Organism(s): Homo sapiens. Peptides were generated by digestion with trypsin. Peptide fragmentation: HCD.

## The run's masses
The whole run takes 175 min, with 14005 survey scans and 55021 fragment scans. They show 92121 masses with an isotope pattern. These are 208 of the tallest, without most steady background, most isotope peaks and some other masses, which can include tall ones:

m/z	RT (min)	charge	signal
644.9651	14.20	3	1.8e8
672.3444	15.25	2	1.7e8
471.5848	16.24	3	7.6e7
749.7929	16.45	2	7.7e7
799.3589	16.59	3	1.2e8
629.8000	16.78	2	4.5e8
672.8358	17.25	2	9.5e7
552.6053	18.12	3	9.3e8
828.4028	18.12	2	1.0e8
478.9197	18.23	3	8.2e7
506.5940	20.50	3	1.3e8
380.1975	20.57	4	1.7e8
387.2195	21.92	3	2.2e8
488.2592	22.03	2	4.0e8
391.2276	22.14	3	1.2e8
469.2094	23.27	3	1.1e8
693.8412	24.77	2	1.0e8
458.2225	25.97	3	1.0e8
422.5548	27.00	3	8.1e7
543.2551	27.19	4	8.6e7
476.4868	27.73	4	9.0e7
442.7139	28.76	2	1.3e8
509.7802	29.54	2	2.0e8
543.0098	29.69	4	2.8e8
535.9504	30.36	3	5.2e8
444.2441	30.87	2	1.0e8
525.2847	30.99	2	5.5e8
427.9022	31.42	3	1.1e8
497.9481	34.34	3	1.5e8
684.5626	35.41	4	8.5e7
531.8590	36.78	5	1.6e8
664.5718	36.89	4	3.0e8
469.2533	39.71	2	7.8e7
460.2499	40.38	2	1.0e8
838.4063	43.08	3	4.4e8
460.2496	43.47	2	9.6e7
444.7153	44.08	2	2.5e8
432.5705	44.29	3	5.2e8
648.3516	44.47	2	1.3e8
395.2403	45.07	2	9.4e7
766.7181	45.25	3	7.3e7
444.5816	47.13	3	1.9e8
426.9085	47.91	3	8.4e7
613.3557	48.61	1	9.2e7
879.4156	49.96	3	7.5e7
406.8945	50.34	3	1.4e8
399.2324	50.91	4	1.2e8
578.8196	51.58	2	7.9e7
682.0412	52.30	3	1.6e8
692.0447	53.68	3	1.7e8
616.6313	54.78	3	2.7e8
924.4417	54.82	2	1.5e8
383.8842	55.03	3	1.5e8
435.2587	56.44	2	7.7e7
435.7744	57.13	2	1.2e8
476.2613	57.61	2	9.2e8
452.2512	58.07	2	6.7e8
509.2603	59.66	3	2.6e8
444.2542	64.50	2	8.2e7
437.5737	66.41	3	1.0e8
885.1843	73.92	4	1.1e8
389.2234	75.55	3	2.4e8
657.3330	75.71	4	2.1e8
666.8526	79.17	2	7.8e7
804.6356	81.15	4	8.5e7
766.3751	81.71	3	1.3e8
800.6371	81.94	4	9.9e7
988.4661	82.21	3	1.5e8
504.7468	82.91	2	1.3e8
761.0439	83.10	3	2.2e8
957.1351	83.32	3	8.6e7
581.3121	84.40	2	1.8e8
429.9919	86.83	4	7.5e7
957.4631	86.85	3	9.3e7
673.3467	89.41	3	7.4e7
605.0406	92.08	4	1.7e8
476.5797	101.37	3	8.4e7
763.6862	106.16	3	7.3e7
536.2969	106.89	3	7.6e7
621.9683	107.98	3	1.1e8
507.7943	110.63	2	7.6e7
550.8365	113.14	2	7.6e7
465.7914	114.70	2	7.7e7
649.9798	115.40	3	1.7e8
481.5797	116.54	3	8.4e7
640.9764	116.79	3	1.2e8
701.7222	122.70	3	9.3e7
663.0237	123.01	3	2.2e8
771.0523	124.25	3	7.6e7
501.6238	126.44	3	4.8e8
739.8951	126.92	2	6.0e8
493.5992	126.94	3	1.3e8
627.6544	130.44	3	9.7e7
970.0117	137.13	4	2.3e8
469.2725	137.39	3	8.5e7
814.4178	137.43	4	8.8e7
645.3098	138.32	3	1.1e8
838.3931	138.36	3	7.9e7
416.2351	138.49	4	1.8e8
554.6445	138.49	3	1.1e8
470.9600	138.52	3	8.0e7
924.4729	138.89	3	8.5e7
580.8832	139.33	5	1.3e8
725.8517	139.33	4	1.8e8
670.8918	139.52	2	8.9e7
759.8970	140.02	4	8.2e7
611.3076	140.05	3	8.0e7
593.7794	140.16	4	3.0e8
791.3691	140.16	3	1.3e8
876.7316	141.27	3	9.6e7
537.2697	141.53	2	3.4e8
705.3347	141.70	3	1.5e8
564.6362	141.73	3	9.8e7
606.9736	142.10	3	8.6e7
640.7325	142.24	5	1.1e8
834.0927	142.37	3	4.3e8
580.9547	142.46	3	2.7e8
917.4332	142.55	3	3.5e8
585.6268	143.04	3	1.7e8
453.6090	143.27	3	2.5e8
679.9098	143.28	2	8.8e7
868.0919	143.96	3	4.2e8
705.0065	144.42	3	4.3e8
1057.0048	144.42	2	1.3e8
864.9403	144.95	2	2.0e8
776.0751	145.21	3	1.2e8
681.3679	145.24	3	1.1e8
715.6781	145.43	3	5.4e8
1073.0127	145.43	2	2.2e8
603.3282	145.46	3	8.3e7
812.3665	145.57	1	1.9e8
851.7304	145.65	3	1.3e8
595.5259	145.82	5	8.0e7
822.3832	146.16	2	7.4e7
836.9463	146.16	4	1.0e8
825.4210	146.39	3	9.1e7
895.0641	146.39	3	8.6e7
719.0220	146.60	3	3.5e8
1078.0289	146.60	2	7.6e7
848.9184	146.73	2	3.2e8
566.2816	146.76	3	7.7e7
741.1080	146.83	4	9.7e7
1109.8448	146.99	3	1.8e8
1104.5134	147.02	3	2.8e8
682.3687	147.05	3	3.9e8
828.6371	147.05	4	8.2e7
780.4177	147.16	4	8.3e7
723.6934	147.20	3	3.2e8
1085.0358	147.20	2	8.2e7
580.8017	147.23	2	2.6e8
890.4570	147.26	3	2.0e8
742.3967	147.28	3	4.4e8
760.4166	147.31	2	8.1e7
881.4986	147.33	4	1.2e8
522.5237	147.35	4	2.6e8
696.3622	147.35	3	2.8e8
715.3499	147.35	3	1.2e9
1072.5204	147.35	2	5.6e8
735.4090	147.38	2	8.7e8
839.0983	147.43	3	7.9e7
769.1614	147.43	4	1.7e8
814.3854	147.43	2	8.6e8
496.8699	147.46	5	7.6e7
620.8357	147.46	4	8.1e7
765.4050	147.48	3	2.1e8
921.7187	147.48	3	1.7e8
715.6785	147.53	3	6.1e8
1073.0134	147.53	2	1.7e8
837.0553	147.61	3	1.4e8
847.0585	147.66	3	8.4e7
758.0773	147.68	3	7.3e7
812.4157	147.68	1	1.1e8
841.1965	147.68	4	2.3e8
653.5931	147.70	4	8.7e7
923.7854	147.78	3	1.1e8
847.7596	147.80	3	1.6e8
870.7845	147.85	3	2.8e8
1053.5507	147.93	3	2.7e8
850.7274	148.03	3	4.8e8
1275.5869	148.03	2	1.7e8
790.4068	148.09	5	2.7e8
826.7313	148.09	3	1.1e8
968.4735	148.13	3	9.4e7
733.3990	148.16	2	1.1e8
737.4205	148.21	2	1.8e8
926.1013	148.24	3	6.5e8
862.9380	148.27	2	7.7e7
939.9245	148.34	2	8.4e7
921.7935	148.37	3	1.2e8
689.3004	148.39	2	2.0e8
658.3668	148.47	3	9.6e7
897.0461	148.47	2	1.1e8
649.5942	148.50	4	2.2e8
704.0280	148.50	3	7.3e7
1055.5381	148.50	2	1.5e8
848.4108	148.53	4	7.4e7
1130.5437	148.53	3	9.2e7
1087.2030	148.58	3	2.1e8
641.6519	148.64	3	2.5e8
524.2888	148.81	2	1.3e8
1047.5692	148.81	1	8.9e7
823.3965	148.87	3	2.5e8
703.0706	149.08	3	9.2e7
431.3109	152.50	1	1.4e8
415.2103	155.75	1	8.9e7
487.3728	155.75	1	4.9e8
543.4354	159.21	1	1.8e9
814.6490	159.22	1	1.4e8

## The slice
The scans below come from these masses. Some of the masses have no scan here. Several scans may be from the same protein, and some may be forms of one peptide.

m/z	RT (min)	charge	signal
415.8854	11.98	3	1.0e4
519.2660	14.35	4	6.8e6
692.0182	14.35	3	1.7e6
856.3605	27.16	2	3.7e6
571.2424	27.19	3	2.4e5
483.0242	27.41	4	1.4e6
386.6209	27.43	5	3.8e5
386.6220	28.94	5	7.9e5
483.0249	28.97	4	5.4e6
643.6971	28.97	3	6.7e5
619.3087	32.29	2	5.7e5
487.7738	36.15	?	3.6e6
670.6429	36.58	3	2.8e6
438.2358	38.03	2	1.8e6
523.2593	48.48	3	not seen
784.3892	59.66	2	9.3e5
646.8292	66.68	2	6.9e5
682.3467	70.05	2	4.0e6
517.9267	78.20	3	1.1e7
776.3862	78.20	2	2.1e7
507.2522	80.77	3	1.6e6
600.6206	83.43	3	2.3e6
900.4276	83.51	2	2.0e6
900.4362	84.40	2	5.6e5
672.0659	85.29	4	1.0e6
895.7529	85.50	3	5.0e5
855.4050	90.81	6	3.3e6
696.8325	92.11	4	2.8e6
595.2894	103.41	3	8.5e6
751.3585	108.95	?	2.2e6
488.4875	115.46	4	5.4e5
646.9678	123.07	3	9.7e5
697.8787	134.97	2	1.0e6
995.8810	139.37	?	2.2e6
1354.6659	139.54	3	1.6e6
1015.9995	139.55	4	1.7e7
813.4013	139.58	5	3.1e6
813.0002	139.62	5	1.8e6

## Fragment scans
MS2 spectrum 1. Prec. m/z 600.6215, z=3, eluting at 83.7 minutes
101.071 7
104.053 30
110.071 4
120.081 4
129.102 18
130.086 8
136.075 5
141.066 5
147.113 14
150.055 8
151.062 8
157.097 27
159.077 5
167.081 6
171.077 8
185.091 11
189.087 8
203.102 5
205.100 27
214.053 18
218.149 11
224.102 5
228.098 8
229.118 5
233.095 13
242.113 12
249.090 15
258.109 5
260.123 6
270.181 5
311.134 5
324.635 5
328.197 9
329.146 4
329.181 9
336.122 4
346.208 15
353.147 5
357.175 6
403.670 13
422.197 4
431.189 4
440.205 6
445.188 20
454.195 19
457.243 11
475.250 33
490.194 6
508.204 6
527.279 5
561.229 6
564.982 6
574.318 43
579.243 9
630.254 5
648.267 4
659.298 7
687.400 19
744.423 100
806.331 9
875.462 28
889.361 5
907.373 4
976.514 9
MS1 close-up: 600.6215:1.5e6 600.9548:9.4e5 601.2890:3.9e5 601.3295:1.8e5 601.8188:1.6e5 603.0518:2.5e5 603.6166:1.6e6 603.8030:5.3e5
Proposed peptide: TM[+15.9949]STAASGTTMGLVEQAK
Probability: 0.99
Competing matches: none close
Fragment assignments: 101.071: immonium Q; 104.053: immonium M; 129.102: y1-H2O; 130.086: y1-NH3; 141.066: internal AS-H2O; 147.113: y1; 159.077: internal AS; 171.077: internal ST-H2O; 185.091: b2-CH4SO; 189.087: internal ST; 203.102: internal TT; 205.100: internal TM-CO; 218.149: y2; 229.118: internal VE; 233.095: internal TM; 242.113: internal STA-H2O; 249.090: b2; 258.109: internal EQ; 260.123: internal STA; 270.181: internal GLV; 311.134: internal EQA-H2O; 328.197: y3-H2O; 329.146: internal EQA; 329.181: y3-NH3; 336.122: b3; 346.208: y3; 357.175: internal VEQ; 457.243: y4-H2O; 475.250: y4; 490.194: b5-H2O; 508.204: b5; 561.229: b6-H2O; 574.318: y5; 579.243: b6; 648.267: b7-H2O; 659.298: b8-CH4SO; 687.400: y6; 744.423: y7; 806.331: b9-H2O; 875.462: y8; 907.373: b10-H2O; 976.514: y9

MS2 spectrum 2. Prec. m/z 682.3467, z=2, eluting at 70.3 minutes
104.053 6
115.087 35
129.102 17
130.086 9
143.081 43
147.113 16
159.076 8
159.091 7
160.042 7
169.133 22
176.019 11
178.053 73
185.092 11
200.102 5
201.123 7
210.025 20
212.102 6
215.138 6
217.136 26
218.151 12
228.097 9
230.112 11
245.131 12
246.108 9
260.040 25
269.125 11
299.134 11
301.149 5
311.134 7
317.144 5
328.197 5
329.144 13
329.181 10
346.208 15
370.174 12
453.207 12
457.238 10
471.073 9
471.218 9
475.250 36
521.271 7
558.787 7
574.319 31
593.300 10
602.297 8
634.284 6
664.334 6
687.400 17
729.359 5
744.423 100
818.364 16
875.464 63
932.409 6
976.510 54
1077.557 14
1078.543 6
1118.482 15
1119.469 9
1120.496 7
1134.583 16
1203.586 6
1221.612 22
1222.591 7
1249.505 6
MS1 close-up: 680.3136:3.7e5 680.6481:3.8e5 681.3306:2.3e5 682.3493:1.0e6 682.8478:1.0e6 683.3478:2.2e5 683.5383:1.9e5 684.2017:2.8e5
Relative to scan 1, the neutral mass is about 436.16 Da lighter. Recurring here: scan 1's y2, y3, y4, y5, y6, y7, y8 and y9. Shifted by that mass: that scan's b6 to 143.081 (b2 here).
Proposed peptide: AASGTTMGLVEQAK
Probability: 0.99
Competing matches: none close
Fragment assignments: 104.053: immonium M; 115.087: a2; 129.102: y1-H2O; 130.086: y1-NH3; 143.081: b2; 147.113: y1; 159.076: internal AS; 200.102: internal QA; 201.123: y2-NH3; 212.102: b3-H2O; 218.151: y2; 228.097: internal SGT-H2O; 230.112: b3; 246.108: internal SGT; 269.125: b4-H2O; 311.134: internal EQA-H2O; 317.144: internal ASGT; 328.197: y3-H2O; 329.144: internal EQA; 329.181: y3-NH3; 346.208: y3; 370.174: b5-H2O; 457.238: y4-H2O; 471.218: b6-H2O; 475.250: y4; 558.787: y11-H2O 2+; 574.319: y5; 687.400: y6; 744.423: y7; 875.464: y8; 976.510: y9; 1077.557: y10; 1134.583: y11; 1221.612: y12

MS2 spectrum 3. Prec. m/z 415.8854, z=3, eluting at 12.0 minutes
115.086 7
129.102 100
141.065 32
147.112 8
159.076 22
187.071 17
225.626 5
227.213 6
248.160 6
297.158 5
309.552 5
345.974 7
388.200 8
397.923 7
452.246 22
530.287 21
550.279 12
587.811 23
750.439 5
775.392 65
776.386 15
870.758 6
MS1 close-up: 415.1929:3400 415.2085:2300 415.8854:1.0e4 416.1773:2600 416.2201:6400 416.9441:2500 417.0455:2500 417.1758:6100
Proposed peptide: ADGVKPQTNSTK
Probability: 0.99
Competing matches: none close
Fragment assignments: 129.102: y1-H2O; 147.112: y1; 159.076: a2; 187.071: b2; 248.160: y2; 388.200: y7 2+; 452.246: y8 2+; 530.287: y10 2+; 550.279: y5; 587.811: y11 2+; 775.392: y7

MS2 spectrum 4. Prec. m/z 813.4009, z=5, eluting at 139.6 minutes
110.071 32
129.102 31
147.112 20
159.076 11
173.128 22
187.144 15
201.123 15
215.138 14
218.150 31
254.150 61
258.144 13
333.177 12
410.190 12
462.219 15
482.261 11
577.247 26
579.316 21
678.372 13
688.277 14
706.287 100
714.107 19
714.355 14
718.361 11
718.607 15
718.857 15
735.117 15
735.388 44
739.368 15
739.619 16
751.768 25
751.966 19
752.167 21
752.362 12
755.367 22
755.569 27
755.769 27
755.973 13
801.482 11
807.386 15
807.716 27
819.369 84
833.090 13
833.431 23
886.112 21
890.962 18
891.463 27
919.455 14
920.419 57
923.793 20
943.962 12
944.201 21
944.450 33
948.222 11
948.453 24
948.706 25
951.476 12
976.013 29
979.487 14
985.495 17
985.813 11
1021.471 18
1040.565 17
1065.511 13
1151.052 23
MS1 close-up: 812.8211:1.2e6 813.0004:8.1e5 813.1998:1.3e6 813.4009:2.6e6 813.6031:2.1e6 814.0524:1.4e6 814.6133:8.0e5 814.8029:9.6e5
Proposed peptide: GTLPPAALEPQTTVIHNPVDGIKESSDSANTTIEDEDAK isolated at M+2
Probability: 0.65
Competing matches: GTLPPAALEPQTTVIHN[+0.9840]PVDGIKESSDSANTTIEDEDAK isolated at M+1 [0.15]; GTLPPAALEPQTTVIHNPVDGIKESSDSAN[+0.9840]TTIEDEDAK isolated at M+1 [0.05]
Either deamidation, or the instrument picked a heavier isotope.
Fragment assignments, assuming the first: 110.071: immonium H; 129.102: y1-H2O; 147.112: y1; 159.076: b2; 201.123: y2-NH3; 218.150: y2; 254.150: b3-H2O; 333.177: y3; 410.190: y7 2+; 462.219: y4; 482.261: internal PAALE; 577.247: y5; 579.316: internal PPAALE; 688.277: y6-H2O; 706.287: y6; 819.369: y7; 920.419: y8; 1021.471: y9

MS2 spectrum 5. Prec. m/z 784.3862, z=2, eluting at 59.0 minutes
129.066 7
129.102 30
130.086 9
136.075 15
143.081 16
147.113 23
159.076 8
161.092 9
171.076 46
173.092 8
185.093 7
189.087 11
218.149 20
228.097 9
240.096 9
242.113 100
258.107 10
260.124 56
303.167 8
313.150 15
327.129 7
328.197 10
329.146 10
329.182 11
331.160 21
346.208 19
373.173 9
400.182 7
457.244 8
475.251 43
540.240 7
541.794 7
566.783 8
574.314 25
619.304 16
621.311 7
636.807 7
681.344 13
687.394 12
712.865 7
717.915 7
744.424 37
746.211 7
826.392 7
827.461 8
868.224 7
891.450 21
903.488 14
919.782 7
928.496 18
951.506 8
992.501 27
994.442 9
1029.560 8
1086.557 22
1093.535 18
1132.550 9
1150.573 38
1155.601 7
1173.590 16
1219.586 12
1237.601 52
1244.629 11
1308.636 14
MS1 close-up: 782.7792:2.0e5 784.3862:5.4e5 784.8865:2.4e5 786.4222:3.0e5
Relative to scan 1, this peptide measures about 232.08 Da lighter. The peaks in common include scan 1's y1, y2, y3, y4, y5, y6 and y7.
Proposed peptide: STAASGTTM[+15.9949]GLVEQAK
Probability: 0.99
Competing matches: none close
Fragment assignments: 129.102: y1-H2O; 130.086: y1-NH3; 143.081: internal AA; 147.113: y1; 159.076: internal AS; 161.092: a2; 171.076: b2-H2O; 173.092: internal TA; 189.087: b2; 218.149: y2; 240.096: internal EQ-H2O; 242.113: b3-H2O; 258.107: internal EQ; 260.124: b3; 303.167: a4; 313.150: b4-H2O; 328.197: y3-H2O; 329.146: internal EQA; 329.182: y3-NH3; 331.160: b4; 346.208: y3; 400.182: b5-H2O; 457.244: y4-H2O; 475.251: y4; 566.783: y11-H2O 2+; 574.314: y5; 619.304: y12 2+; 681.344: y14-H2O 2+; 687.394: y6; 744.424: y7; 827.461: y8-CH4SO; 891.450: y8; 992.501: y9; 994.442: b11; 1029.560: y10-CH4SO; 1093.535: b12; 1132.550: y11-H2O; 1150.573: y11; 1219.586: y12-H2O; 1237.601: y12; 1308.636: y13

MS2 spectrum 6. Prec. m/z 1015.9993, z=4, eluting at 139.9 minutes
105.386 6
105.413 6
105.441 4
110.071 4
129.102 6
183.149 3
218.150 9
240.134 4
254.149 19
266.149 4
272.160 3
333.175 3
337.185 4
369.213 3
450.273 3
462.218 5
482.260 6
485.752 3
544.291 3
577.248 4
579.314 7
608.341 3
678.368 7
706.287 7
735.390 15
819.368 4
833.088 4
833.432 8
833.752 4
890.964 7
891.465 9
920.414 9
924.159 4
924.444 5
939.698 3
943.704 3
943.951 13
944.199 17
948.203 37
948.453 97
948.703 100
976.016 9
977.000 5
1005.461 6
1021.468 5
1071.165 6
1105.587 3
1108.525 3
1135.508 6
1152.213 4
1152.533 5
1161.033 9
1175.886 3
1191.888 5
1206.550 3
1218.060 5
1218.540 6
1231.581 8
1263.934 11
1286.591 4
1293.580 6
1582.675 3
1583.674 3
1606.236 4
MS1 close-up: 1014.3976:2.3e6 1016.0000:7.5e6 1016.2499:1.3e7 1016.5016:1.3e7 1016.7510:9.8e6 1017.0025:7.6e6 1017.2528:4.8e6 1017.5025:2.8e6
Proposed peptide: GTLPPAALEPQTTVIHNPVDGIKESSDSANTTIEDEDAK
Probability: 0.99
Competing matches: none close
Fragment assignments: 110.071: immonium H; 129.102: y1-H2O; 218.150: y2; 240.134: internal PAA; 254.149: b3-H2O; 266.149: internal PPA; 272.160: b3; 333.175: y3; 337.185: internal PPAA; 369.213: b4; 450.273: internal PPAAL; 462.218: y4; 482.260: internal PAALE; 577.248: y5; 579.314: internal PPAALE; 608.341: b7; 706.287: y6; 819.368: y7; 920.414: y8; 1005.461: y19 2+; 1021.468: y9; 1071.165: y30 3+; 1135.508: y10; 1152.533: y22-NH3 2+; 1161.033: y22 2+; 1206.550: y11; 1218.060: y23 2+; 1231.581: y35 3+; 1263.934: y36 3+; 1286.591: y24 2+; 1293.580: y12; 1582.675: y15; 1583.674: y15 isotope; 1606.236: y30 2+

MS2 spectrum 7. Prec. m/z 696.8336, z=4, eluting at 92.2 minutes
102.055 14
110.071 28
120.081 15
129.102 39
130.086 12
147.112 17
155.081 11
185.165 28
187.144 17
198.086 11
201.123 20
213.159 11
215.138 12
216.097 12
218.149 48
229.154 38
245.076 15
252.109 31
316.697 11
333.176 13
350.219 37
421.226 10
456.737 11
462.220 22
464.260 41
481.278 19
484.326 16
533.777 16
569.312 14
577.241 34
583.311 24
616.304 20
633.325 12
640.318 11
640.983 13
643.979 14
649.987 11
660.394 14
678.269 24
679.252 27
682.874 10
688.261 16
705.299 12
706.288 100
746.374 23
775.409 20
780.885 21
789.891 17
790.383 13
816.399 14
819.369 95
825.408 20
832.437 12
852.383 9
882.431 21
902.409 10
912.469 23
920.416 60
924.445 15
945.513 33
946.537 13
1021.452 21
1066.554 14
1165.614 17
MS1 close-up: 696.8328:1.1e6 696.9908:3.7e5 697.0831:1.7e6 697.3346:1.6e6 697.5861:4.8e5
Against scan 6, the neutral mass is about 1276.66 Da lighter. The peaks in common include scan 6's y2, y3, y4, y5, y6, y7 and y8.
Proposed peptide: VIHNPVDGIKESSDSANTTIEDEDAK
Probability: 0.99
Competing matches: none close
Fragment assignments: 102.055: immonium E; 110.071: immonium H; 129.102: y1-H2O; 130.086: y1-NH3; 147.112: y1; 185.165: a2; 187.144: internal TI-CO; 198.086: internal NT-H2O; 201.123: y2-NH3; 213.159: b2; 215.138: internal TI; 216.097: internal NT; 218.149: y2; 245.076: internal ED; 252.109: internal HN; 333.176: y3; 350.219: b3; 462.220: y4; 464.260: b4; 577.241: y5; 706.288: y6; 746.374: b14 2+; 775.409: b7; 780.885: b15-H2O 2+; 789.891: b15 2+; 816.399: b16-H2O 2+; 819.369: y7; 825.408: b16 2+; 832.437: b8; 882.431: b17 2+; 902.409: y8-H2O; 920.416: y8; 924.445: b18-NH3 2+; 945.513: b9

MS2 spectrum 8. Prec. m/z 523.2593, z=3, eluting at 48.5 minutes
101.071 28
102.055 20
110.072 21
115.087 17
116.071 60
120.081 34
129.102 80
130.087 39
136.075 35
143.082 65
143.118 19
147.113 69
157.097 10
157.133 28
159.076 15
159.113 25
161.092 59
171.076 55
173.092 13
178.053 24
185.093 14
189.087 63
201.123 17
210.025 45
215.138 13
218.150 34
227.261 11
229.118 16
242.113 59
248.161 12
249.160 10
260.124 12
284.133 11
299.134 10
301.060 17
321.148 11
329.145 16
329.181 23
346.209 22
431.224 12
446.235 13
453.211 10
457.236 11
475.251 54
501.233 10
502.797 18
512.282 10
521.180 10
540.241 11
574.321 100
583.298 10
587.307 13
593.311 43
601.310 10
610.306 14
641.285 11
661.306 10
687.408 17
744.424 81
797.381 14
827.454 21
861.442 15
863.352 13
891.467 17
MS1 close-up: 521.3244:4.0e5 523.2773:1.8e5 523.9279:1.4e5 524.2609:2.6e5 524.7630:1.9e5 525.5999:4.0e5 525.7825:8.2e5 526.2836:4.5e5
The same neutral mass as scan 5, in a different charge state, but 11 min earlier. Recurring here: that scan's y1, y2, y3, y4, y5, y6, y7 and y8.
Proposed peptide: STAASGTTM[+15.9949]GLVEQAK
Probability: 0.99
Competing matches: none close
Fragment assignments: 101.071: immonium Q; 102.055: immonium E; 115.087: internal AA-CO; 129.102: y1-H2O; 130.087: y1-NH3; 143.082: internal AA; 147.113: y1; 159.076: internal AS; 161.092: a2; 171.076: b2-H2O; 173.092: internal TA; 189.087: b2; 201.123: y2-NH3; 218.150: y2; 229.118: internal VE; 242.113: b3-H2O; 260.124: b3; 329.145: internal EQA; 329.181: y3-NH3; 346.209: y3; 446.235: y8 2+; 457.236: y4-H2O; 475.251: y4; 574.321: y5; 610.306: y12-H2O 2+; 687.408: y6; 744.424: y7; 863.352: b10-H2O; 891.467: y8

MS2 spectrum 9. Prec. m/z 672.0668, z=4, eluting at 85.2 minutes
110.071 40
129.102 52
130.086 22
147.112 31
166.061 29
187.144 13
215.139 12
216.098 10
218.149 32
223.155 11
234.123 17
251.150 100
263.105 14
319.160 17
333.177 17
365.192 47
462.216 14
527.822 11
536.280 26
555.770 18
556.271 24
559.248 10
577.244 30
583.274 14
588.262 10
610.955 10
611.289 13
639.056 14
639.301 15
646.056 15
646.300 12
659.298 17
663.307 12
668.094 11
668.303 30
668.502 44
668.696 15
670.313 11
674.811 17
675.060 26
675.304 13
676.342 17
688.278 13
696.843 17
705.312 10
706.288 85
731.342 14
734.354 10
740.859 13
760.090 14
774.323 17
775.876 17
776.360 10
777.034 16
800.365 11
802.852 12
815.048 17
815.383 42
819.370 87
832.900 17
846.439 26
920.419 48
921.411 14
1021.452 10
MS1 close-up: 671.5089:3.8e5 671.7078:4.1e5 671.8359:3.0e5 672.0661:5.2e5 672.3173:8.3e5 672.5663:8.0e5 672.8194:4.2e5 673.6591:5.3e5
Against scan 7, the neutral mass is about 99.07 Da lighter. The peaks in common include that scan's y1, y2, y3, y4, y5, y6, y7 and y8. Moved by the same mass, divided by the ion's charge: scan 7's b3 to 251.150 (b2 here), b4 to 365.192 (b3 here), b7 to 676.342 (b6 here), b9 to 846.439 (b8 here), b14 2+ to 696.843 (b13 2+ here).
Proposed peptide: IHNPVDGIKESSDSANTTIEDEDAK
Probability: 0.99
Competing matches: none close
Fragment assignments: 110.071: immonium H; 129.102: y1-H2O; 130.086: y1-NH3; 147.112: y1; 187.144: internal TI-CO; 215.139: internal TI; 216.098: internal NT; 218.149: y2; 223.155: a2; 251.150: b2; 333.177: y3; 365.192: b3; 462.216: y4; 559.248: y10-H2O 2+; 577.244: y5; 676.342: b6; 688.278: y6-H2O; 696.843: b13 2+; 706.288: y6; 731.342: b14-H2O 2+; 775.876: b15 2+; 819.370: y7; 832.900: b16 2+; 846.439: b8; 920.419: y8

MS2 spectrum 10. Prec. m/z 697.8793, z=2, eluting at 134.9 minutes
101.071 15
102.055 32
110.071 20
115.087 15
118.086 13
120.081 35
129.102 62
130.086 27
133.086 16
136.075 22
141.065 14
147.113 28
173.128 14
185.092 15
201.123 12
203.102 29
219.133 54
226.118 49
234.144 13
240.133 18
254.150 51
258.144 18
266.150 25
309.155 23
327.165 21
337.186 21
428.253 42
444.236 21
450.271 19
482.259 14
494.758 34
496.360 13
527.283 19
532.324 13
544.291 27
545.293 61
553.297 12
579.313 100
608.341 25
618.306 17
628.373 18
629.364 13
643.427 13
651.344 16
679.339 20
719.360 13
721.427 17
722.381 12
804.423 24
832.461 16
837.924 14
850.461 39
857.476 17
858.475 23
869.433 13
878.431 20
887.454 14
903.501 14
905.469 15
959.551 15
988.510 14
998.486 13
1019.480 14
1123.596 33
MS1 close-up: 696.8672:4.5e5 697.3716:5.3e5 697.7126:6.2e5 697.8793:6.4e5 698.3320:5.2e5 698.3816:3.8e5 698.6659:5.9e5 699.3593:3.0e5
Proposed peptide: GTLPPAALEPQTTV
Probability: 0.90
Competing matches: none close
Fragment assignments: 101.071: immonium Q; 102.055: immonium E; 118.086: y1; 141.065: b2-H2O; 201.123: y2-H2O; 219.133: y2; 240.133: internal PAA; 254.150: b3-H2O; 266.150: internal PPA; 309.155: internal PQT-H2O; 327.165: internal PQT; 337.186: internal PPAA; 450.271: internal PPAAL; 482.259: internal PAALE; 527.283: y5-H2O; 545.293: y5; 579.313: internal PPAALE; 608.341: b7; 721.427: b8; 832.461: b9-H2O; 850.461: b9; 1123.596: y11

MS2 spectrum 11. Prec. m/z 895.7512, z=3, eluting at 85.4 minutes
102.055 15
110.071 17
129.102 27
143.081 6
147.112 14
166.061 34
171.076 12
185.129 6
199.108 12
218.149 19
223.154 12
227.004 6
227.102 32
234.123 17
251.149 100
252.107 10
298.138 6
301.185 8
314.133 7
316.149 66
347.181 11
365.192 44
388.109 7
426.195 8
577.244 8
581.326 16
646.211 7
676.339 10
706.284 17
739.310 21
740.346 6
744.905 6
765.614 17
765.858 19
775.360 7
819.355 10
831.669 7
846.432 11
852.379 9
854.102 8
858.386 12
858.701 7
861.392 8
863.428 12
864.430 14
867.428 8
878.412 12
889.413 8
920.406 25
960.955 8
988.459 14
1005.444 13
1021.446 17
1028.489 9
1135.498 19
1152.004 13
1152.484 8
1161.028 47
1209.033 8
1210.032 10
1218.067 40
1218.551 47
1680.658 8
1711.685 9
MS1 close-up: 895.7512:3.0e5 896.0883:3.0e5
The same neutral mass as scan 9, in a different charge state and at about the same time. The peaks in common include scan 9's b6, b8, y1, y2, y5, y6, y7 and y8.
Proposed peptide: IHNPVDGIKESSDSANTTIEDEDAK
Probability: 0.99
Competing matches: none close
Fragment assignments: 102.055: immonium E; 110.071: immonium H; 129.102: y1-H2O; 147.112: y1; 218.149: y2; 223.154: a2; 251.149: b2; 252.107: internal HN; 316.149: y3-NH3; 347.181: b3-H2O; 365.192: b3; 426.195: internal NPVD; 577.244: y5; 676.339: b6; 706.284: y6; 739.310: y14-H2O 2+; 740.346: b14 2+; 819.355: y7; 846.432: b8; 920.406: y8; 1005.444: y19 2+; 1021.446: y9; 1135.498: y10; 1152.004: y22-H2O 2+; 1161.028: y22 2+; 1209.033: y23-H2O 2+; 1218.067: y23 2+; 1711.685: y16

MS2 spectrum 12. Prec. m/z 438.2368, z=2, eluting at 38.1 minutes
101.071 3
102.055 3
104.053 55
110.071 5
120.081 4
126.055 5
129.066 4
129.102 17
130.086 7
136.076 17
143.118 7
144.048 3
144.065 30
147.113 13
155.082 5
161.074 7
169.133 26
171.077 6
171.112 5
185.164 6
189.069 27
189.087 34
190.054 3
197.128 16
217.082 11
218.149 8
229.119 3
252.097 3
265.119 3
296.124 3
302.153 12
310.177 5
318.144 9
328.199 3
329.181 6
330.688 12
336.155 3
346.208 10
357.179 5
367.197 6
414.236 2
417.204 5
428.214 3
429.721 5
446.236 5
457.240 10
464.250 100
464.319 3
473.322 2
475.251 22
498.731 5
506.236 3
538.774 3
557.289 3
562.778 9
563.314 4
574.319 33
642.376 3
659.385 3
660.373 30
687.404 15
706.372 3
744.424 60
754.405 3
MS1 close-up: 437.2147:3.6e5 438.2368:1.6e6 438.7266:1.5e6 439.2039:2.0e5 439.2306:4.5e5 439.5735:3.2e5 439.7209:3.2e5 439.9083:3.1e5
Against scan 2, the neutral mass is about 488.22 Da lighter. Recurring here: that scan's y1, y2, y3, y4, y5, y6 and y7.
Proposed peptide: MGLVEQAK
Probability: 0.99
Competing matches: none close
Fragment assignments: 101.071: immonium Q; 102.055: immonium E; 104.053: immonium M; 129.102: y1-H2O; 130.086: y1-NH3; 147.113: y1; 161.074: a2; 189.069: b2; 218.149: y2; 302.153: b3; 328.199: y3-H2O; 329.181: y3-NH3; 346.208: y3; 357.179: internal VEQ; 428.214: internal VEQA; 429.721: parent-NH3 2+; 457.240: y4-H2O; 475.251: y4; 557.289: y5-NH3; 574.319: y5; 687.404: y6; 744.424: y7

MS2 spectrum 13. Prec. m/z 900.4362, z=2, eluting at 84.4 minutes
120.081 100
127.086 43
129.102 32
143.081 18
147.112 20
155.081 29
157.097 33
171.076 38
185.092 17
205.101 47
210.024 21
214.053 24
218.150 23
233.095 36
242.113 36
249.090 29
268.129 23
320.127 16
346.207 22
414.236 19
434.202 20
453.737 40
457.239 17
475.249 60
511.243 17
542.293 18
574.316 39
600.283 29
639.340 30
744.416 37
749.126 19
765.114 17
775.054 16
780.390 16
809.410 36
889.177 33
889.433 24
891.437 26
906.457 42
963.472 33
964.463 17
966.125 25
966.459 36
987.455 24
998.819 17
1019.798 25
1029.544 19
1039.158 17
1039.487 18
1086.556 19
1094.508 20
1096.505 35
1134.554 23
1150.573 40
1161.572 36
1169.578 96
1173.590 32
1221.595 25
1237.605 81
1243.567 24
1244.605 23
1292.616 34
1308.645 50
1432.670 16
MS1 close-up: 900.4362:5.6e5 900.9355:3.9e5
The same neutral mass as scan 1, at another charge. A modification may sit on another residue here, which would move the fragments between the two sites. The peaks in common include that scan's y1, y2, y3, y4, y5 and y7.
Proposed peptide: TMSTAASGTTM[+15.9949]GLVEQAK
Probability: 0.90
Competing matches: none close
Fragment assignments: 129.102: y1-H2O; 147.112: y1; 205.101: a2; 218.150: y2; 233.095: b2; 320.127: b3; 346.207: y3; 457.239: y4-H2O; 475.249: y4; 574.316: y5; 744.416: y7; 1150.573: y11; 1237.605: y12; 1308.645: y13

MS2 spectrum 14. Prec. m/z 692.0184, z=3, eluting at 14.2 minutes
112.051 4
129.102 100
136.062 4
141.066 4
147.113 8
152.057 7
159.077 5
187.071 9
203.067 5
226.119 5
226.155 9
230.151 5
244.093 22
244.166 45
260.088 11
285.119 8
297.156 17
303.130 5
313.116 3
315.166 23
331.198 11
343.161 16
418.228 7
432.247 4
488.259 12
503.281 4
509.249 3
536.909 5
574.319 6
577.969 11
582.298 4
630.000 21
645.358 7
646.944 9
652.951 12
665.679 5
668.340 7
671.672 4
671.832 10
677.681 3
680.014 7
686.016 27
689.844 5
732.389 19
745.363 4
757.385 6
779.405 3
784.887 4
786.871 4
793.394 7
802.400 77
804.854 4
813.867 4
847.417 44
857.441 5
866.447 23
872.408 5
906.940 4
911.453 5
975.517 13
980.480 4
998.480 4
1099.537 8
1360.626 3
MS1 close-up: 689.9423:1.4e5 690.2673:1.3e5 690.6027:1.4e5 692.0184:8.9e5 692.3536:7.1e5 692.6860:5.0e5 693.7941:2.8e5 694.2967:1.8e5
Compared with scan 3, the neutral mass is about 828.40 Da heavier. Shared peaks include scan 3's b2 and y1. Moved by the same mass, divided by the ion's charge: scan 3's y7 2+ to 802.400 (y16 2+ here), y8 2+ to 866.447 (y17 2+ here).
Proposed peptide: ADGVKPQTNSTKN[+0.9840]SAAATSPK
Probability: 0.99
Competing matches: none close
Fragment assignments: 129.102: y1-H2O; 147.113: y1; 159.077: a2; 187.071: b2; 203.067: internal N[+0.9840]S; 226.119: internal PQ; 226.155: y2-H2O; 230.151: internal TK; 244.093: b3; 244.166: y2; 285.119: internal TNS-H2O; 303.130: internal TNS; 315.166: a4; 331.198: y3; 343.161: b4; 432.247: y4; 488.259: y10 2+; 503.281: y5; 574.319: y6; 582.298: y12 2+; 630.000: y19 3+; 645.358: y7; 668.340: y20 3+; 671.832: b13 2+; 686.016: parent-H2O 3+; 689.844: y14 2+; 732.389: y8; 745.363: y15-NH3 2+; 779.405: b8-H2O; 793.394: y16-H2O 2+; 802.400: y16 2+; 847.417: y9; 857.441: y17-H2O 2+; 866.447: y17 2+; 906.940: b19-H2O 2+; 911.453: b9; 975.517: y10; 980.480: b10-H2O; 1099.537: b11

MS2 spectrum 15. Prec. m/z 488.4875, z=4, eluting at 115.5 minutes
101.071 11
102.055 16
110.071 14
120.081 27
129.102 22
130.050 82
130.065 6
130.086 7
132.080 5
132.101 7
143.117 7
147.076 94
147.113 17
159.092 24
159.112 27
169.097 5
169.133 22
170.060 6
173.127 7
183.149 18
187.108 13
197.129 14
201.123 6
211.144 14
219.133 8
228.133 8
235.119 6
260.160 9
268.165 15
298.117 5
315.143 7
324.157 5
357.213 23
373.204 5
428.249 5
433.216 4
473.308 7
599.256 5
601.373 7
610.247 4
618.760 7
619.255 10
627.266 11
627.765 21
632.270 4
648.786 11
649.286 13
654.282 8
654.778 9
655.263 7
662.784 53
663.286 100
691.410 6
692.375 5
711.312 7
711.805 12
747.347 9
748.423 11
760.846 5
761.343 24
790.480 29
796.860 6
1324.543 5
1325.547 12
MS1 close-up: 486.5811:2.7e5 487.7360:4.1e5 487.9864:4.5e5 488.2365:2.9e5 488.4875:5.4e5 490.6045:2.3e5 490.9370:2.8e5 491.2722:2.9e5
Proposed peptide: WQNVHFHC[+57.0215]SGAPVAPLQ isolated at M+3
Probability: 0.85
Competing matches: WQN[+0.9840]VHFHC[+57.0215]SGAPVAPLQ isolated at M+2 [0.15]
Either deamidation, or the instrument picked a heavier isotope.
Fragment assignments, assuming the first: 101.071: immonium Q; 110.071: immonium H; 120.081: immonium F; 130.050: y1-NH3; 147.076: y1; 159.092: immonium W; 260.160: y2; 268.165: internal APV; 298.117: b2-NH3; 315.143: b2; 324.157: b5-H2O 2+; 357.213: y3; 428.249: y4; 627.266: b10 2+; 627.765: b10 2+ isotope; 662.784: b11 2+; 663.286: b11 2+ isotope; 711.312: b12 2+; 760.846: b13 2+; 761.343: b13 2+ isotope

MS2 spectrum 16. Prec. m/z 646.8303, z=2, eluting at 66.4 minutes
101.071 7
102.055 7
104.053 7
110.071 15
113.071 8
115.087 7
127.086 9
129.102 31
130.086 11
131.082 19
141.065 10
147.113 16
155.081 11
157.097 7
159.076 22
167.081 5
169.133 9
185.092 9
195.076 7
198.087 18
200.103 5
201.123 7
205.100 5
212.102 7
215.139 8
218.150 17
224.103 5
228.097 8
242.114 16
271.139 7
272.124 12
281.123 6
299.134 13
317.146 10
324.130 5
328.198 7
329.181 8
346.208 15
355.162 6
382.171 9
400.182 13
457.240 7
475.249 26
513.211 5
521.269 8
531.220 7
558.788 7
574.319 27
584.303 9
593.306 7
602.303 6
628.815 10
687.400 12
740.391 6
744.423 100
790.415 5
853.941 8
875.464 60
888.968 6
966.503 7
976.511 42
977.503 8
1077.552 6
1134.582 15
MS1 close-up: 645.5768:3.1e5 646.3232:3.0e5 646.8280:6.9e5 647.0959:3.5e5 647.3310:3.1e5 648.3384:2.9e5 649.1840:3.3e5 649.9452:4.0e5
Compared with scan 2, the neutral mass is about 71.03 Da lighter. The peaks in common include scan 2's y4, y5, y6, y7, y8, y9, y10 and y11. Shifted by that mass: that scan's b3 to 159.076 (b2 here).
Proposed peptide: ASGTTMGLVEQAK
Probability: 0.99
Competing matches: none close
Fragment assignments: 101.071: immonium Q; 102.055: immonium E; 104.053: immonium M; 129.102: y1-H2O; 130.086: y1-NH3; 131.082: a2; 141.065: b2-H2O; 147.113: y1; 159.076: b2; 198.087: b3-H2O; 200.103: internal QA; 201.123: y2-NH3; 218.150: y2; 299.134: b4-H2O; 317.146: b4; 328.198: y3-H2O; 329.181: y3-NH3; 346.208: y3; 400.182: b5-H2O; 457.240: y4-H2O; 475.249: y4; 531.220: b6-H2O; 558.788: y11-H2O 2+; 574.319: y5; 602.303: y12-H2O 2+; 687.400: y6; 744.423: y7; 875.464: y8; 976.511: y9; 1077.552: y10; 1134.582: y11

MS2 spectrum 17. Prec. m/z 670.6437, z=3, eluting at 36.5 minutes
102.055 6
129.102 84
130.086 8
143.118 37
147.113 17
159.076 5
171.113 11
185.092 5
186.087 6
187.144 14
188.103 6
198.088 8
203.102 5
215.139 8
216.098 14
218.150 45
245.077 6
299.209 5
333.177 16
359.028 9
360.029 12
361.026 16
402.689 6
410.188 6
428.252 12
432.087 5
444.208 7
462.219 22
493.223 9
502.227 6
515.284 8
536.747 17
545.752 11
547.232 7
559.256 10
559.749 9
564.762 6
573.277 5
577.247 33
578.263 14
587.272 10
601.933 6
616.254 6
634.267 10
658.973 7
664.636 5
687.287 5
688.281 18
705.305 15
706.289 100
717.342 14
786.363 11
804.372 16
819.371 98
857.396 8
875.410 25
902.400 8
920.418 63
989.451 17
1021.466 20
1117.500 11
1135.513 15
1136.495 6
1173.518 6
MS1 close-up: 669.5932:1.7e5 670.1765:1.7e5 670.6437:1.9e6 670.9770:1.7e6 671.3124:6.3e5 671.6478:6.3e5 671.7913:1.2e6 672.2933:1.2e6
Compared with scan 11, this peptide measures about 675.32 Da lighter. Recurring here: that scan's y1, y2, y5, y6, y7, y8, y9 and y10. Shifted by that mass, divided by the ion's charge: scan 11's b8 to 171.113 (b2 here), b14 2+ to 402.689 (b8 2+ here).
Proposed peptide: GIKESSDSANTTIEDEDAK
Probability: 0.99
Competing matches: none close
Fragment assignments: 102.055: immonium E; 129.102: y1-H2O; 130.086: y1-NH3; 143.118: a2; 147.113: y1; 159.076: internal SA; 171.113: b2; 185.092: internal TT-H2O; 186.087: internal AN; 187.144: internal TI-CO; 188.103: internal NT-CO; 198.088: internal NT-H2O; 203.102: internal TT; 215.139: internal TI; 216.098: internal NT; 218.150: y2; 245.077: internal ED; 299.209: b3; 333.177: y3; 402.689: b8 2+; 410.188: y7 2+; 428.252: b4; 444.208: y4-H2O; 462.219: y4; 502.227: y9-H2O 2+; 515.284: b5; 536.747: b11-H2O 2+; 545.752: b11 2+; 559.256: y10-H2O 2+; 559.749: y10-NH3 2+; 577.247: y5; 587.272: b12-H2O 2+; 664.636: parent-H2O 3+; 688.281: y6-H2O; 706.289: y6; 717.342: b7; 786.363: b8-H2O; 804.372: b8; 819.371: y7; 857.396: b9-H2O; 875.410: b9; 902.400: y8-H2O; 920.418: y8; 989.451: b10; 1021.466: y9; 1117.500: y10-H2O; 1135.513: y10

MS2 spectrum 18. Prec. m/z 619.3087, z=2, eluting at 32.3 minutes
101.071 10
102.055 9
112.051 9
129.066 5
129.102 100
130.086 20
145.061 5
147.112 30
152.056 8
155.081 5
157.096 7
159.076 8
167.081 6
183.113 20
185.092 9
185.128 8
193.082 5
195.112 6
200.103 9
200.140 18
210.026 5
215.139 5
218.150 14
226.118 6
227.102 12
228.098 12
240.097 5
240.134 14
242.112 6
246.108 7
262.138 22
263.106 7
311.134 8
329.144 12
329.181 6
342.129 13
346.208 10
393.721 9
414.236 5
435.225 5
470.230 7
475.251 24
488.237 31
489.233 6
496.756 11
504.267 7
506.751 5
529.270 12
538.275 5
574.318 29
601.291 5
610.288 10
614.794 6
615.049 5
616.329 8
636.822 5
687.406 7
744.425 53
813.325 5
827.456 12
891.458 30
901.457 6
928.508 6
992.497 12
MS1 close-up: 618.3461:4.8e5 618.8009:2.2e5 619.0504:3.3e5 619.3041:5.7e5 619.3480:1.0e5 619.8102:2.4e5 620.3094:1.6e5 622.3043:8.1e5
Compared with scan 8, the neutral mass is about 330.15 Da lighter. Shared peaks include that scan's y1, y2, y3, y4, y5, y6, y7 and y8.
Proposed peptide: SGTTM[+15.9949]GLVEQAK
Probability: 0.99
Competing matches: none close
Fragment assignments: 101.071: immonium Q; 102.055: immonium E; 129.102: y1-H2O; 130.086: y1-NH3; 145.061: b2; 147.112: y1; 159.076: internal GT; 200.103: internal QA; 200.140: y2-H2O; 218.150: y2; 228.098: b3-H2O; 246.108: b3; 329.144: b4-H2O; 329.181: y3-NH3; 346.208: y3; 475.251: y4; 496.756: y9 2+; 538.275: y10-H2O 2+; 574.318: y5; 687.406: y6; 744.425: y7; 827.456: y8-CH4SO; 891.458: y8; 928.508: y9-CH4SO; 992.497: y9

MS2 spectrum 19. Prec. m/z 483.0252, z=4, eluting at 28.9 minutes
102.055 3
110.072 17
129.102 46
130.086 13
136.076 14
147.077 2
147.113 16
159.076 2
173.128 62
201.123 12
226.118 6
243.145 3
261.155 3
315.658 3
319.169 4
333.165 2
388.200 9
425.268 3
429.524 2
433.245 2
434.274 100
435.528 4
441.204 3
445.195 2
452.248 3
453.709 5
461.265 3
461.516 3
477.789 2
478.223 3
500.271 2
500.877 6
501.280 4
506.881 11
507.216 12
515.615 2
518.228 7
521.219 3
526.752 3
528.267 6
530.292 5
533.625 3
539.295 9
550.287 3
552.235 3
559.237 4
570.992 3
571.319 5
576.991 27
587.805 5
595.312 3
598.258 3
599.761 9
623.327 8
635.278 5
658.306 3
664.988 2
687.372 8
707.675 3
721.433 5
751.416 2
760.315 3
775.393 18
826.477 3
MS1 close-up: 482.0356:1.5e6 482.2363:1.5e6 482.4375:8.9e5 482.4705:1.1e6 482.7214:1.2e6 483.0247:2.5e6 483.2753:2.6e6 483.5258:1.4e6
Against scan 3, this peptide measures about 683.44 Da heavier. Shared peaks include scan 3's y1, y5, y7, y7 2+, y8 2+, y10 2+ and y11 2+.
Proposed peptide: SLLNKKADGVKPQTNSTK
Probability: 0.99
Competing matches: none close
Fragment assignments: 129.102: y1-H2O; 130.086: y1-NH3; 147.113: y1; 173.128: a2; 201.123: b2; 388.200: y7 2+; 452.248: y8 2+; 461.265: y17 4+; 461.516: y17 4+ isotope; 501.280: y14 3+; 530.292: y10 2+; 539.295: y15 3+; 550.287: y5; 576.991: y16 3+; 587.805: y11 2+; 623.327: y12 2+; 687.372: y13 2+; 751.416: y14 2+; 775.393: y7

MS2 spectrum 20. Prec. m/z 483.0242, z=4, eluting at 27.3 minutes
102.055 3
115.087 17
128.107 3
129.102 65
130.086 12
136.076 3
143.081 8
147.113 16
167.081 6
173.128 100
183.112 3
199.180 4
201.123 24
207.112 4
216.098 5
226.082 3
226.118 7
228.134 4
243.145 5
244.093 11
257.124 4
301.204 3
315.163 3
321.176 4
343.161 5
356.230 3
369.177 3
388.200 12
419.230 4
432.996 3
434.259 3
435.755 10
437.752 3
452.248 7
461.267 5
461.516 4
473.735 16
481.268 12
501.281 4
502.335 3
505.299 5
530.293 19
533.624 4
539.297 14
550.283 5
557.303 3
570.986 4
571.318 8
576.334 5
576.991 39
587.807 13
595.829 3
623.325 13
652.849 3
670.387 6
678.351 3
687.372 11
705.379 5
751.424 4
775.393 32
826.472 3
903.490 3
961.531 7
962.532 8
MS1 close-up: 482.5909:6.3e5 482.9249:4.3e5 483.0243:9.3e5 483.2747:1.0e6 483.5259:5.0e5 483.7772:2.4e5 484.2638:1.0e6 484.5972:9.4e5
The same precursor as scan 19, but 2 min earlier. Shared peaks include scan 19's y11 2+, y12 2+, y13 2+, y14 2+, y14 3+, y15 3+, y16 3+ and y17 4+.
Proposed peptide: SLLNKKADGVKPQTNSTK
Probability: 0.99
Competing matches: none close
Fragment assignments: 129.102: y1-H2O; 130.086: y1-NH3; 147.113: y1; 173.128: a2; 183.112: b2-H2O; 201.123: b2; 216.098: internal TN; 226.118: internal PQ; 228.134: internal LN; 243.145: internal NK; 244.093: internal ADG; 343.161: internal ADGV; 356.230: internal LNK; 388.200: y7 2+; 432.996: y16 4+; 435.755: b8 2+; 452.248: y8 2+; 461.267: y17 4+; 461.516: y17 4+ isotope; 501.281: y14 3+; 530.293: y10 2+; 539.297: y15 3+; 550.283: y5; 576.991: y16 3+; 587.807: y11 2+; 623.325: y12 2+; 687.372: y13 2+; 751.424: y14 2+; 775.393: y7; 903.490: y8

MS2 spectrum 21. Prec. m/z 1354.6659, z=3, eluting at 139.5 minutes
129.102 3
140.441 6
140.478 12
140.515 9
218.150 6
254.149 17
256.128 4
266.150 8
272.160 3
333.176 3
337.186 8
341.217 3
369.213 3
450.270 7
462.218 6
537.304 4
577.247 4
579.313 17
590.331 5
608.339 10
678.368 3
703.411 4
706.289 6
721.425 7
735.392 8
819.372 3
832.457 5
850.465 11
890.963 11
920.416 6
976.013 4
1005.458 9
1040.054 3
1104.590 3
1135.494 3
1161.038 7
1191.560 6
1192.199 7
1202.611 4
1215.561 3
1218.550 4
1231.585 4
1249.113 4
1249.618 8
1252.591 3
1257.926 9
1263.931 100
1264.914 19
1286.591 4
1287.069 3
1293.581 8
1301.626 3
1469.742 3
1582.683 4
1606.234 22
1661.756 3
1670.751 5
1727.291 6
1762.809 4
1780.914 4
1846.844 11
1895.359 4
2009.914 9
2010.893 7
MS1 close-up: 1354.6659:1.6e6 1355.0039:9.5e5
Proposed peptide: GTLPPAALEPQTTVIHNPVDGIKESSDSANTTIEDEDAK isolated at M+1
Probability: 0.85
Competing matches: GTLPPAALEPQTTVIHN[+0.9840]PVDGIKESSDSANTTIEDEDAK [0.10]
Either deamidation, or the instrument picked a heavier isotope.
Fragment assignments, assuming the first: 129.102: y1-H2O; 218.150: y2; 254.149: b3-H2O; 266.150: internal PPA; 272.160: b3; 333.176: y3; 337.186: internal PPAA; 341.217: a4; 369.213: b4; 450.270: internal PPAAL; 462.218: y4; 537.304: b6; 577.247: y5; 579.313: internal PPAALE; 590.331: b7-H2O; 608.339: b7; 703.411: b8-H2O; 706.289: y6; 721.425: b8; 819.372: y7; 832.457: b9-H2O; 850.465: b9; 920.416: y8; 1005.458: y19 2+; 1161.038: y22 2+; 1286.591: y24 2+; 1293.581: y12; 1582.683: y15; 2009.914: y19

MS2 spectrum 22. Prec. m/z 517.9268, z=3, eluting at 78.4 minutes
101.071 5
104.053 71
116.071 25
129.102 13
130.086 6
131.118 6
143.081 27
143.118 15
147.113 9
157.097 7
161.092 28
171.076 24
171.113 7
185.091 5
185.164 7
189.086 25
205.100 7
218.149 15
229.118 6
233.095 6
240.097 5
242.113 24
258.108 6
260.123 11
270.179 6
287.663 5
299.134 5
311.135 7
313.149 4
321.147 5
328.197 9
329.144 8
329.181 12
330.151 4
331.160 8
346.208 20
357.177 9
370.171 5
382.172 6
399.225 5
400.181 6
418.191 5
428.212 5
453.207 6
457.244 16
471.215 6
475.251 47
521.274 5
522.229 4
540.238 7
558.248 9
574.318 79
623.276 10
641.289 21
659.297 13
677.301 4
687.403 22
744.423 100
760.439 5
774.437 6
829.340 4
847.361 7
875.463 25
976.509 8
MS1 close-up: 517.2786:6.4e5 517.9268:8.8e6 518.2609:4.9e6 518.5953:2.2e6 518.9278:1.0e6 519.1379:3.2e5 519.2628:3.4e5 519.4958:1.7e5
Compared with scan 8, the neutral mass is about 16.00 Da lighter. The peaks in common include that scan's b3, y1, y2, y3, y4, y5, y6 and y7. Moved by the same mass: scan 8's y8 to 875.463.
Proposed peptide: STAASGTTMGLVEQAK
Probability: 0.99
Competing matches: none close
Fragment assignments: 101.071: immonium Q; 104.053: immonium M; 129.102: y1-H2O; 130.086: y1-NH3; 143.081: internal AA; 143.118: internal GL-CO; 147.113: y1; 161.092: a2; 171.076: b2-H2O; 171.113: internal GL; 189.086: b2; 205.100: internal TM-CO; 218.149: y2; 229.118: internal VE; 233.095: internal TM; 240.097: internal EQ-H2O; 242.113: b3-H2O; 258.108: internal EQ; 260.123: b3; 270.179: internal GLV; 287.663: y5 2+; 311.135: internal EQA-H2O; 313.149: b4-H2O; 328.197: y3-H2O; 329.144: internal EQA; 329.181: y3-NH3; 331.160: b4; 346.208: y3; 357.177: internal VEQ; 399.225: internal GLVE; 400.181: b5-H2O; 418.191: b5; 428.212: internal VEQA; 457.244: y4-H2O; 475.251: y4; 558.248: b7-H2O; 574.318: y5; 659.297: b8-H2O; 687.403: y6; 744.423: y7; 847.361: b10-H2O; 875.463: y8; 976.509: y9

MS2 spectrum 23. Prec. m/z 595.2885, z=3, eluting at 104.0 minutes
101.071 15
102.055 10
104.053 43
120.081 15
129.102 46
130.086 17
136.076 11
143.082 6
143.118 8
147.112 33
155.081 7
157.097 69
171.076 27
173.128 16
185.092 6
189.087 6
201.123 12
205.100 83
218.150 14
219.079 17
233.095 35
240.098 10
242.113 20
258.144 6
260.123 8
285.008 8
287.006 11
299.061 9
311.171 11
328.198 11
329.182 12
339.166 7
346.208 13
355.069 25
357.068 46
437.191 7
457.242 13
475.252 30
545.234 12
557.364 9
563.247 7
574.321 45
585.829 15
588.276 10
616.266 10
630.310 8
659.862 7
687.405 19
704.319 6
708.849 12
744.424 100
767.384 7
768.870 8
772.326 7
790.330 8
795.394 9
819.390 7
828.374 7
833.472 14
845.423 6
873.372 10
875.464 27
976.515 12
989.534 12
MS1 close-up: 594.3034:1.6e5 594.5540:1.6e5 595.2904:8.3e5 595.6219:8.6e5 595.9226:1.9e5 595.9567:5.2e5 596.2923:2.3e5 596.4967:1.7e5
Relative to scan 1, the neutral mass is about 16.00 Da lighter. Recurring here: that scan's y2, y3, y4, y5, y6, y7, y8 and y9. Shifted by that mass: scan 1's b2 to 233.095, b6 to 563.247.
Proposed peptide: TMSTAASGTTMGLVEQAK
Probability: 0.99
Competing matches: none close
Fragment assignments: 101.071: immonium Q; 102.055: immonium E; 104.053: immonium M; 129.102: y1-H2O; 130.086: y1-NH3; 143.082: internal AA; 147.112: y1; 171.076: internal ST-H2O; 189.087: internal ST; 201.123: y2-NH3; 205.100: a2; 218.150: y2; 219.079: internal MS; 233.095: b2; 242.113: internal STA-H2O; 260.123: internal STA; 328.198: y3-H2O; 329.182: y3-NH3; 346.208: y3; 457.242: y4-H2O; 475.252: y4; 545.234: b6-H2O; 563.247: b6; 574.321: y5; 687.405: y6; 744.424: y7; 767.384: y16-H2O 2+; 875.464: y8; 976.515: y9

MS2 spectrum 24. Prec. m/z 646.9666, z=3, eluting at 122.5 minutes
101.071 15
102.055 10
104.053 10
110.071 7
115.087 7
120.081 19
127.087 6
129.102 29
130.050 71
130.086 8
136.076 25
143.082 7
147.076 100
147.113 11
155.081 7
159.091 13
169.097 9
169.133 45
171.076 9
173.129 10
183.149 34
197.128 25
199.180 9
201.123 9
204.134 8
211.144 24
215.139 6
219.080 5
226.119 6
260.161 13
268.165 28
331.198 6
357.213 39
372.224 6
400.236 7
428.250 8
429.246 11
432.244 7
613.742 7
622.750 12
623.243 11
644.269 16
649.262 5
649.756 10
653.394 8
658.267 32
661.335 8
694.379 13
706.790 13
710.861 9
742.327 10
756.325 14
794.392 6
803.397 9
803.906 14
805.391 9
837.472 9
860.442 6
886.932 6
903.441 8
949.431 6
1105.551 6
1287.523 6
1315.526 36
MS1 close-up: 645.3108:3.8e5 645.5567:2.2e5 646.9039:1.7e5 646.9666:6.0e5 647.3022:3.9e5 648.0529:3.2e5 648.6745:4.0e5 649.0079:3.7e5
Proposed peptide: WQNVHFHC[+47.9847]SGAPVAPLQ
Probability: 0.85
Competing matches: none close
Fragment assignments: 101.071: immonium Q; 110.071: immonium H; 120.081: immonium F; 130.050: y1-NH3; 147.076: y1; 159.091: immonium W; 169.097: internal AP; 169.133: internal PV-CO; 183.149: internal PL-CO; 197.128: internal PV; 211.144: internal PL; 226.119: internal GAP; 260.161: y2; 268.165: internal APV; 357.213: y3; 428.250: y4; 613.742: b10-H2O 2+; 622.750: b10 2+; 649.262: b11-H2O 2+; 649.756: b11-NH3 2+; 658.267: b11 2+; 706.790: b12 2+; 756.325: b13 2+; 1287.523: a11; 1315.526: b11

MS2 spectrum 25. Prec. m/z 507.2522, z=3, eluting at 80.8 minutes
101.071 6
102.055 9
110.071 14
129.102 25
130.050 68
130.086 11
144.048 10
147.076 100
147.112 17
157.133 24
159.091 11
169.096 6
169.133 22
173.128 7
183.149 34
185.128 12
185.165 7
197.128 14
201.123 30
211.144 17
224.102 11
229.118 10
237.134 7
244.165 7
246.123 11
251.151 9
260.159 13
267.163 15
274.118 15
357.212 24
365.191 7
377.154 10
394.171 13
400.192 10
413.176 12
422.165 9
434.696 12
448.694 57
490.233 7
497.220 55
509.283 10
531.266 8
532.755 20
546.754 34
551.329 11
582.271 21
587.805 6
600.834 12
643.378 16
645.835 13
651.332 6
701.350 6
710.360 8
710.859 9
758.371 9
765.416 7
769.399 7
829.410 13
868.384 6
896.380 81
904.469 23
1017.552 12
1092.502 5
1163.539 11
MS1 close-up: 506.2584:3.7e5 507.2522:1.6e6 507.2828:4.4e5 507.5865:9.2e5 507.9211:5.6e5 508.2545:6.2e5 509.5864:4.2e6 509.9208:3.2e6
Compared with scan 24, this peptide measures about 419.14 Da lighter. The peaks in common include scan 24's y1, y2 and y3. Moved by the same mass, divided by the ion's charge: scan 24's b10 2+ to 413.176 (b7 2+ here), b11 to 896.380 (b8 here), b11 2+ to 448.694 (b8 2+ here), b12 2+ to 497.220 (b9 2+ here), b13 2+ to 546.754 (b10 2+ here).
Proposed peptide: VHFHC[+57.0215]SGAPVAPLQ
Probability: 0.99
Competing matches: none close
Fragment assignments: 101.071: immonium Q; 110.071: immonium H; 130.050: y1-NH3; 147.076: y1; 169.096: internal AP; 169.133: internal PV-CO; 183.149: internal PL-CO; 197.128: internal PV; 211.144: internal PL; 237.134: b2; 260.159: y2; 357.212: y3; 413.176: b7 2+; 448.694: b8 2+; 497.220: b9 2+; 546.754: b10 2+; 582.271: b11 2+; 868.384: a8; 896.380: b8; 1092.502: b10; 1163.539: b11

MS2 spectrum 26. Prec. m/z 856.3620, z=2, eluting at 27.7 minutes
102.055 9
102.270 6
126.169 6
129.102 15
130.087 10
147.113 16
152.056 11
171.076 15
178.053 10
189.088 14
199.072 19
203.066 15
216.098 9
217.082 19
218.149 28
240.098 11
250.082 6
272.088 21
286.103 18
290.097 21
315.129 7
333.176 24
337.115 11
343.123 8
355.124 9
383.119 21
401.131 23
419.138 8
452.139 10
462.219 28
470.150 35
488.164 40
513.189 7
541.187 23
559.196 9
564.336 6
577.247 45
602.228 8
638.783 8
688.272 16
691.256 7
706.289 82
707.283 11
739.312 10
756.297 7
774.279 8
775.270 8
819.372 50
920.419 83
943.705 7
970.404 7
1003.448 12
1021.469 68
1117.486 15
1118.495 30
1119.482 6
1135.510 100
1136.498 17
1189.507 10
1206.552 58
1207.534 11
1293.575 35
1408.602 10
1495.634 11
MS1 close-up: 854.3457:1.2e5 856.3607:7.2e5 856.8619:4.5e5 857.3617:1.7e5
Against scan 17, this peptide measures about 298.20 Da lighter. Recurring here: that scan's y3, y4, y5, y6, y7, y8, y9 and y10. Shifted by that mass: that scan's b5 to 217.082 (b2 here), b7 to 419.138 (b4 here), b10 to 691.256 (b7 here).
Proposed peptide: ESSDSANTTIEDEDAK
Probability: 0.99
Competing matches: none close
Fragment assignments: 102.055: a1; 129.102: y1-H2O; 130.087: y1-NH3; 147.113: y1; 189.088: a2; 199.072: b2-H2O; 203.066: internal SD; 216.098: internal NT; 217.082: b2; 218.149: y2; 272.088: internal SSD-H2O; 286.103: b3-H2O; 290.097: internal SSD; 333.176: y3; 401.131: b4-H2O; 419.138: b4; 462.219: y4; 488.164: b5-H2O; 559.196: b6-H2O; 577.247: y5; 638.783: y12-NH3 2+; 688.272: y6-H2O; 691.256: b7; 706.289: y6; 739.312: y14-H2O 2+; 775.270: b8-NH3; 819.372: y7; 920.419: y8; 1003.448: y9-H2O; 1021.469: y9; 1118.495: y10-NH3; 1135.510: y10; 1206.552: y11; 1293.575: y12; 1408.602: y13; 1495.634: y14

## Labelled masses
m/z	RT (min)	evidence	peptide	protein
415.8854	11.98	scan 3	ADGVKPQTNSTK	CAMK2B
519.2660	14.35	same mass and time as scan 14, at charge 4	ADGVKPQTNSTKN[+0.9840]SAAATSPK	CAMK2B
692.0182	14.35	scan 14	ADGVKPQTNSTKN[+0.9840]SAAATSPK	CAMK2B
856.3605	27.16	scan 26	ESSDSANTTIEDEDAK	CAMK2B
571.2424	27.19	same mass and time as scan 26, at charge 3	ESSDSANTTIEDEDAK	CAMK2B
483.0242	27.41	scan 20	SLLNKKADGVKPQTNSTK	CAMK2B
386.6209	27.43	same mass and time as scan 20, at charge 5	SLLNKKADGVKPQTNSTK	CAMK2B
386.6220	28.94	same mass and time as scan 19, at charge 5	SLLNKKADGVKPQTNSTK	CAMK2B
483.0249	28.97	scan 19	SLLNKKADGVKPQTNSTK	CAMK2B
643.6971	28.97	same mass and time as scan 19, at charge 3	SLLNKKADGVKPQTNSTK	CAMK2B
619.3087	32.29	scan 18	SGTTM[+15.9949]GLVEQAK	CAMK2B
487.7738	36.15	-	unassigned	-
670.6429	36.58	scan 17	GIKESSDSANTTIEDEDAK	CAMK2B
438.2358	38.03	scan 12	MGLVEQAK	CAMK2B
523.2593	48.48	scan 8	STAASGTTM[+15.9949]GLVEQAK	CAMK2B
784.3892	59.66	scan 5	STAASGTTM[+15.9949]GLVEQAK	CAMK2B
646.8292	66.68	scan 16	ASGTTMGLVEQAK	CAMK2B
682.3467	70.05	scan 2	AASGTTMGLVEQAK	CAMK2B
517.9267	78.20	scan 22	STAASGTTMGLVEQAK	CAMK2B
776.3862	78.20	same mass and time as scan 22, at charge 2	STAASGTTMGLVEQAK	CAMK2B
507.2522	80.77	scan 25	VHFHC[+57.0215]SGAPVAPLQ	CAMK2B
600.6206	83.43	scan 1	TM[+15.9949]STAASGTTMGLVEQAK	CAMK2B
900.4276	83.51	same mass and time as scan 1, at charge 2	TM[+15.9949]STAASGTTMGLVEQAK	CAMK2B
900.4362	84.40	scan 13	TMSTAASGTTM[+15.9949]GLVEQAK	CAMK2B
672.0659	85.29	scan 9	IHNPVDGIKESSDSANTTIEDEDAK	CAMK2B
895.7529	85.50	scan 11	IHNPVDGIKESSDSANTTIEDEDAK	CAMK2B
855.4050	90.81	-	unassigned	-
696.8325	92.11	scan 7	VIHNPVDGIKESSDSANTTIEDEDAK	CAMK2B
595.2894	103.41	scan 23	TMSTAASGTTMGLVEQAK	CAMK2B
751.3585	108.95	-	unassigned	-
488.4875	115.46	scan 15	WQNVHFHC[+57.0215]SGAPVAPLQ isolated at M+3	CAMK2B
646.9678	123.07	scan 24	WQNVHFHC[+47.9847]SGAPVAPLQ	CAMK2B
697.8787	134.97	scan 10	GTLPPAALEPQTTV	CAMK2B
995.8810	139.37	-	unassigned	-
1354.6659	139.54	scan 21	GTLPPAALEPQTTVIHNPVDGIKESSDSANTTIEDEDAK isolated at M+1	CAMK2B
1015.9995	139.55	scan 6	GTLPPAALEPQTTVIHNPVDGIKESSDSANTTIEDEDAK	CAMK2B
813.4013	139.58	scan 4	GTLPPAALEPQTTVIHNPVDGIKESSDSANTTIEDEDAK isolated at M+2 (uncertain)	CAMK2B
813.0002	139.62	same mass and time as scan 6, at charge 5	GTLPPAALEPQTTVIHNPVDGIKESSDSANTTIEDEDAK	CAMK2B

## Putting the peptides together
- Scans 1, 2, 3, 4, 5, 6, 7, 8, 9, 10, 11, 12, 13, 14, 15, 16, 17, 18, 19, 20, 21, 22, 23, 24, 25 and 26: 17 peptides of Calcium/calmodulin-dependent protein kinase type II subunit beta (CAMK2B, Q13554). These scans cover residues 325-408 and 650-666 of its 666 residues.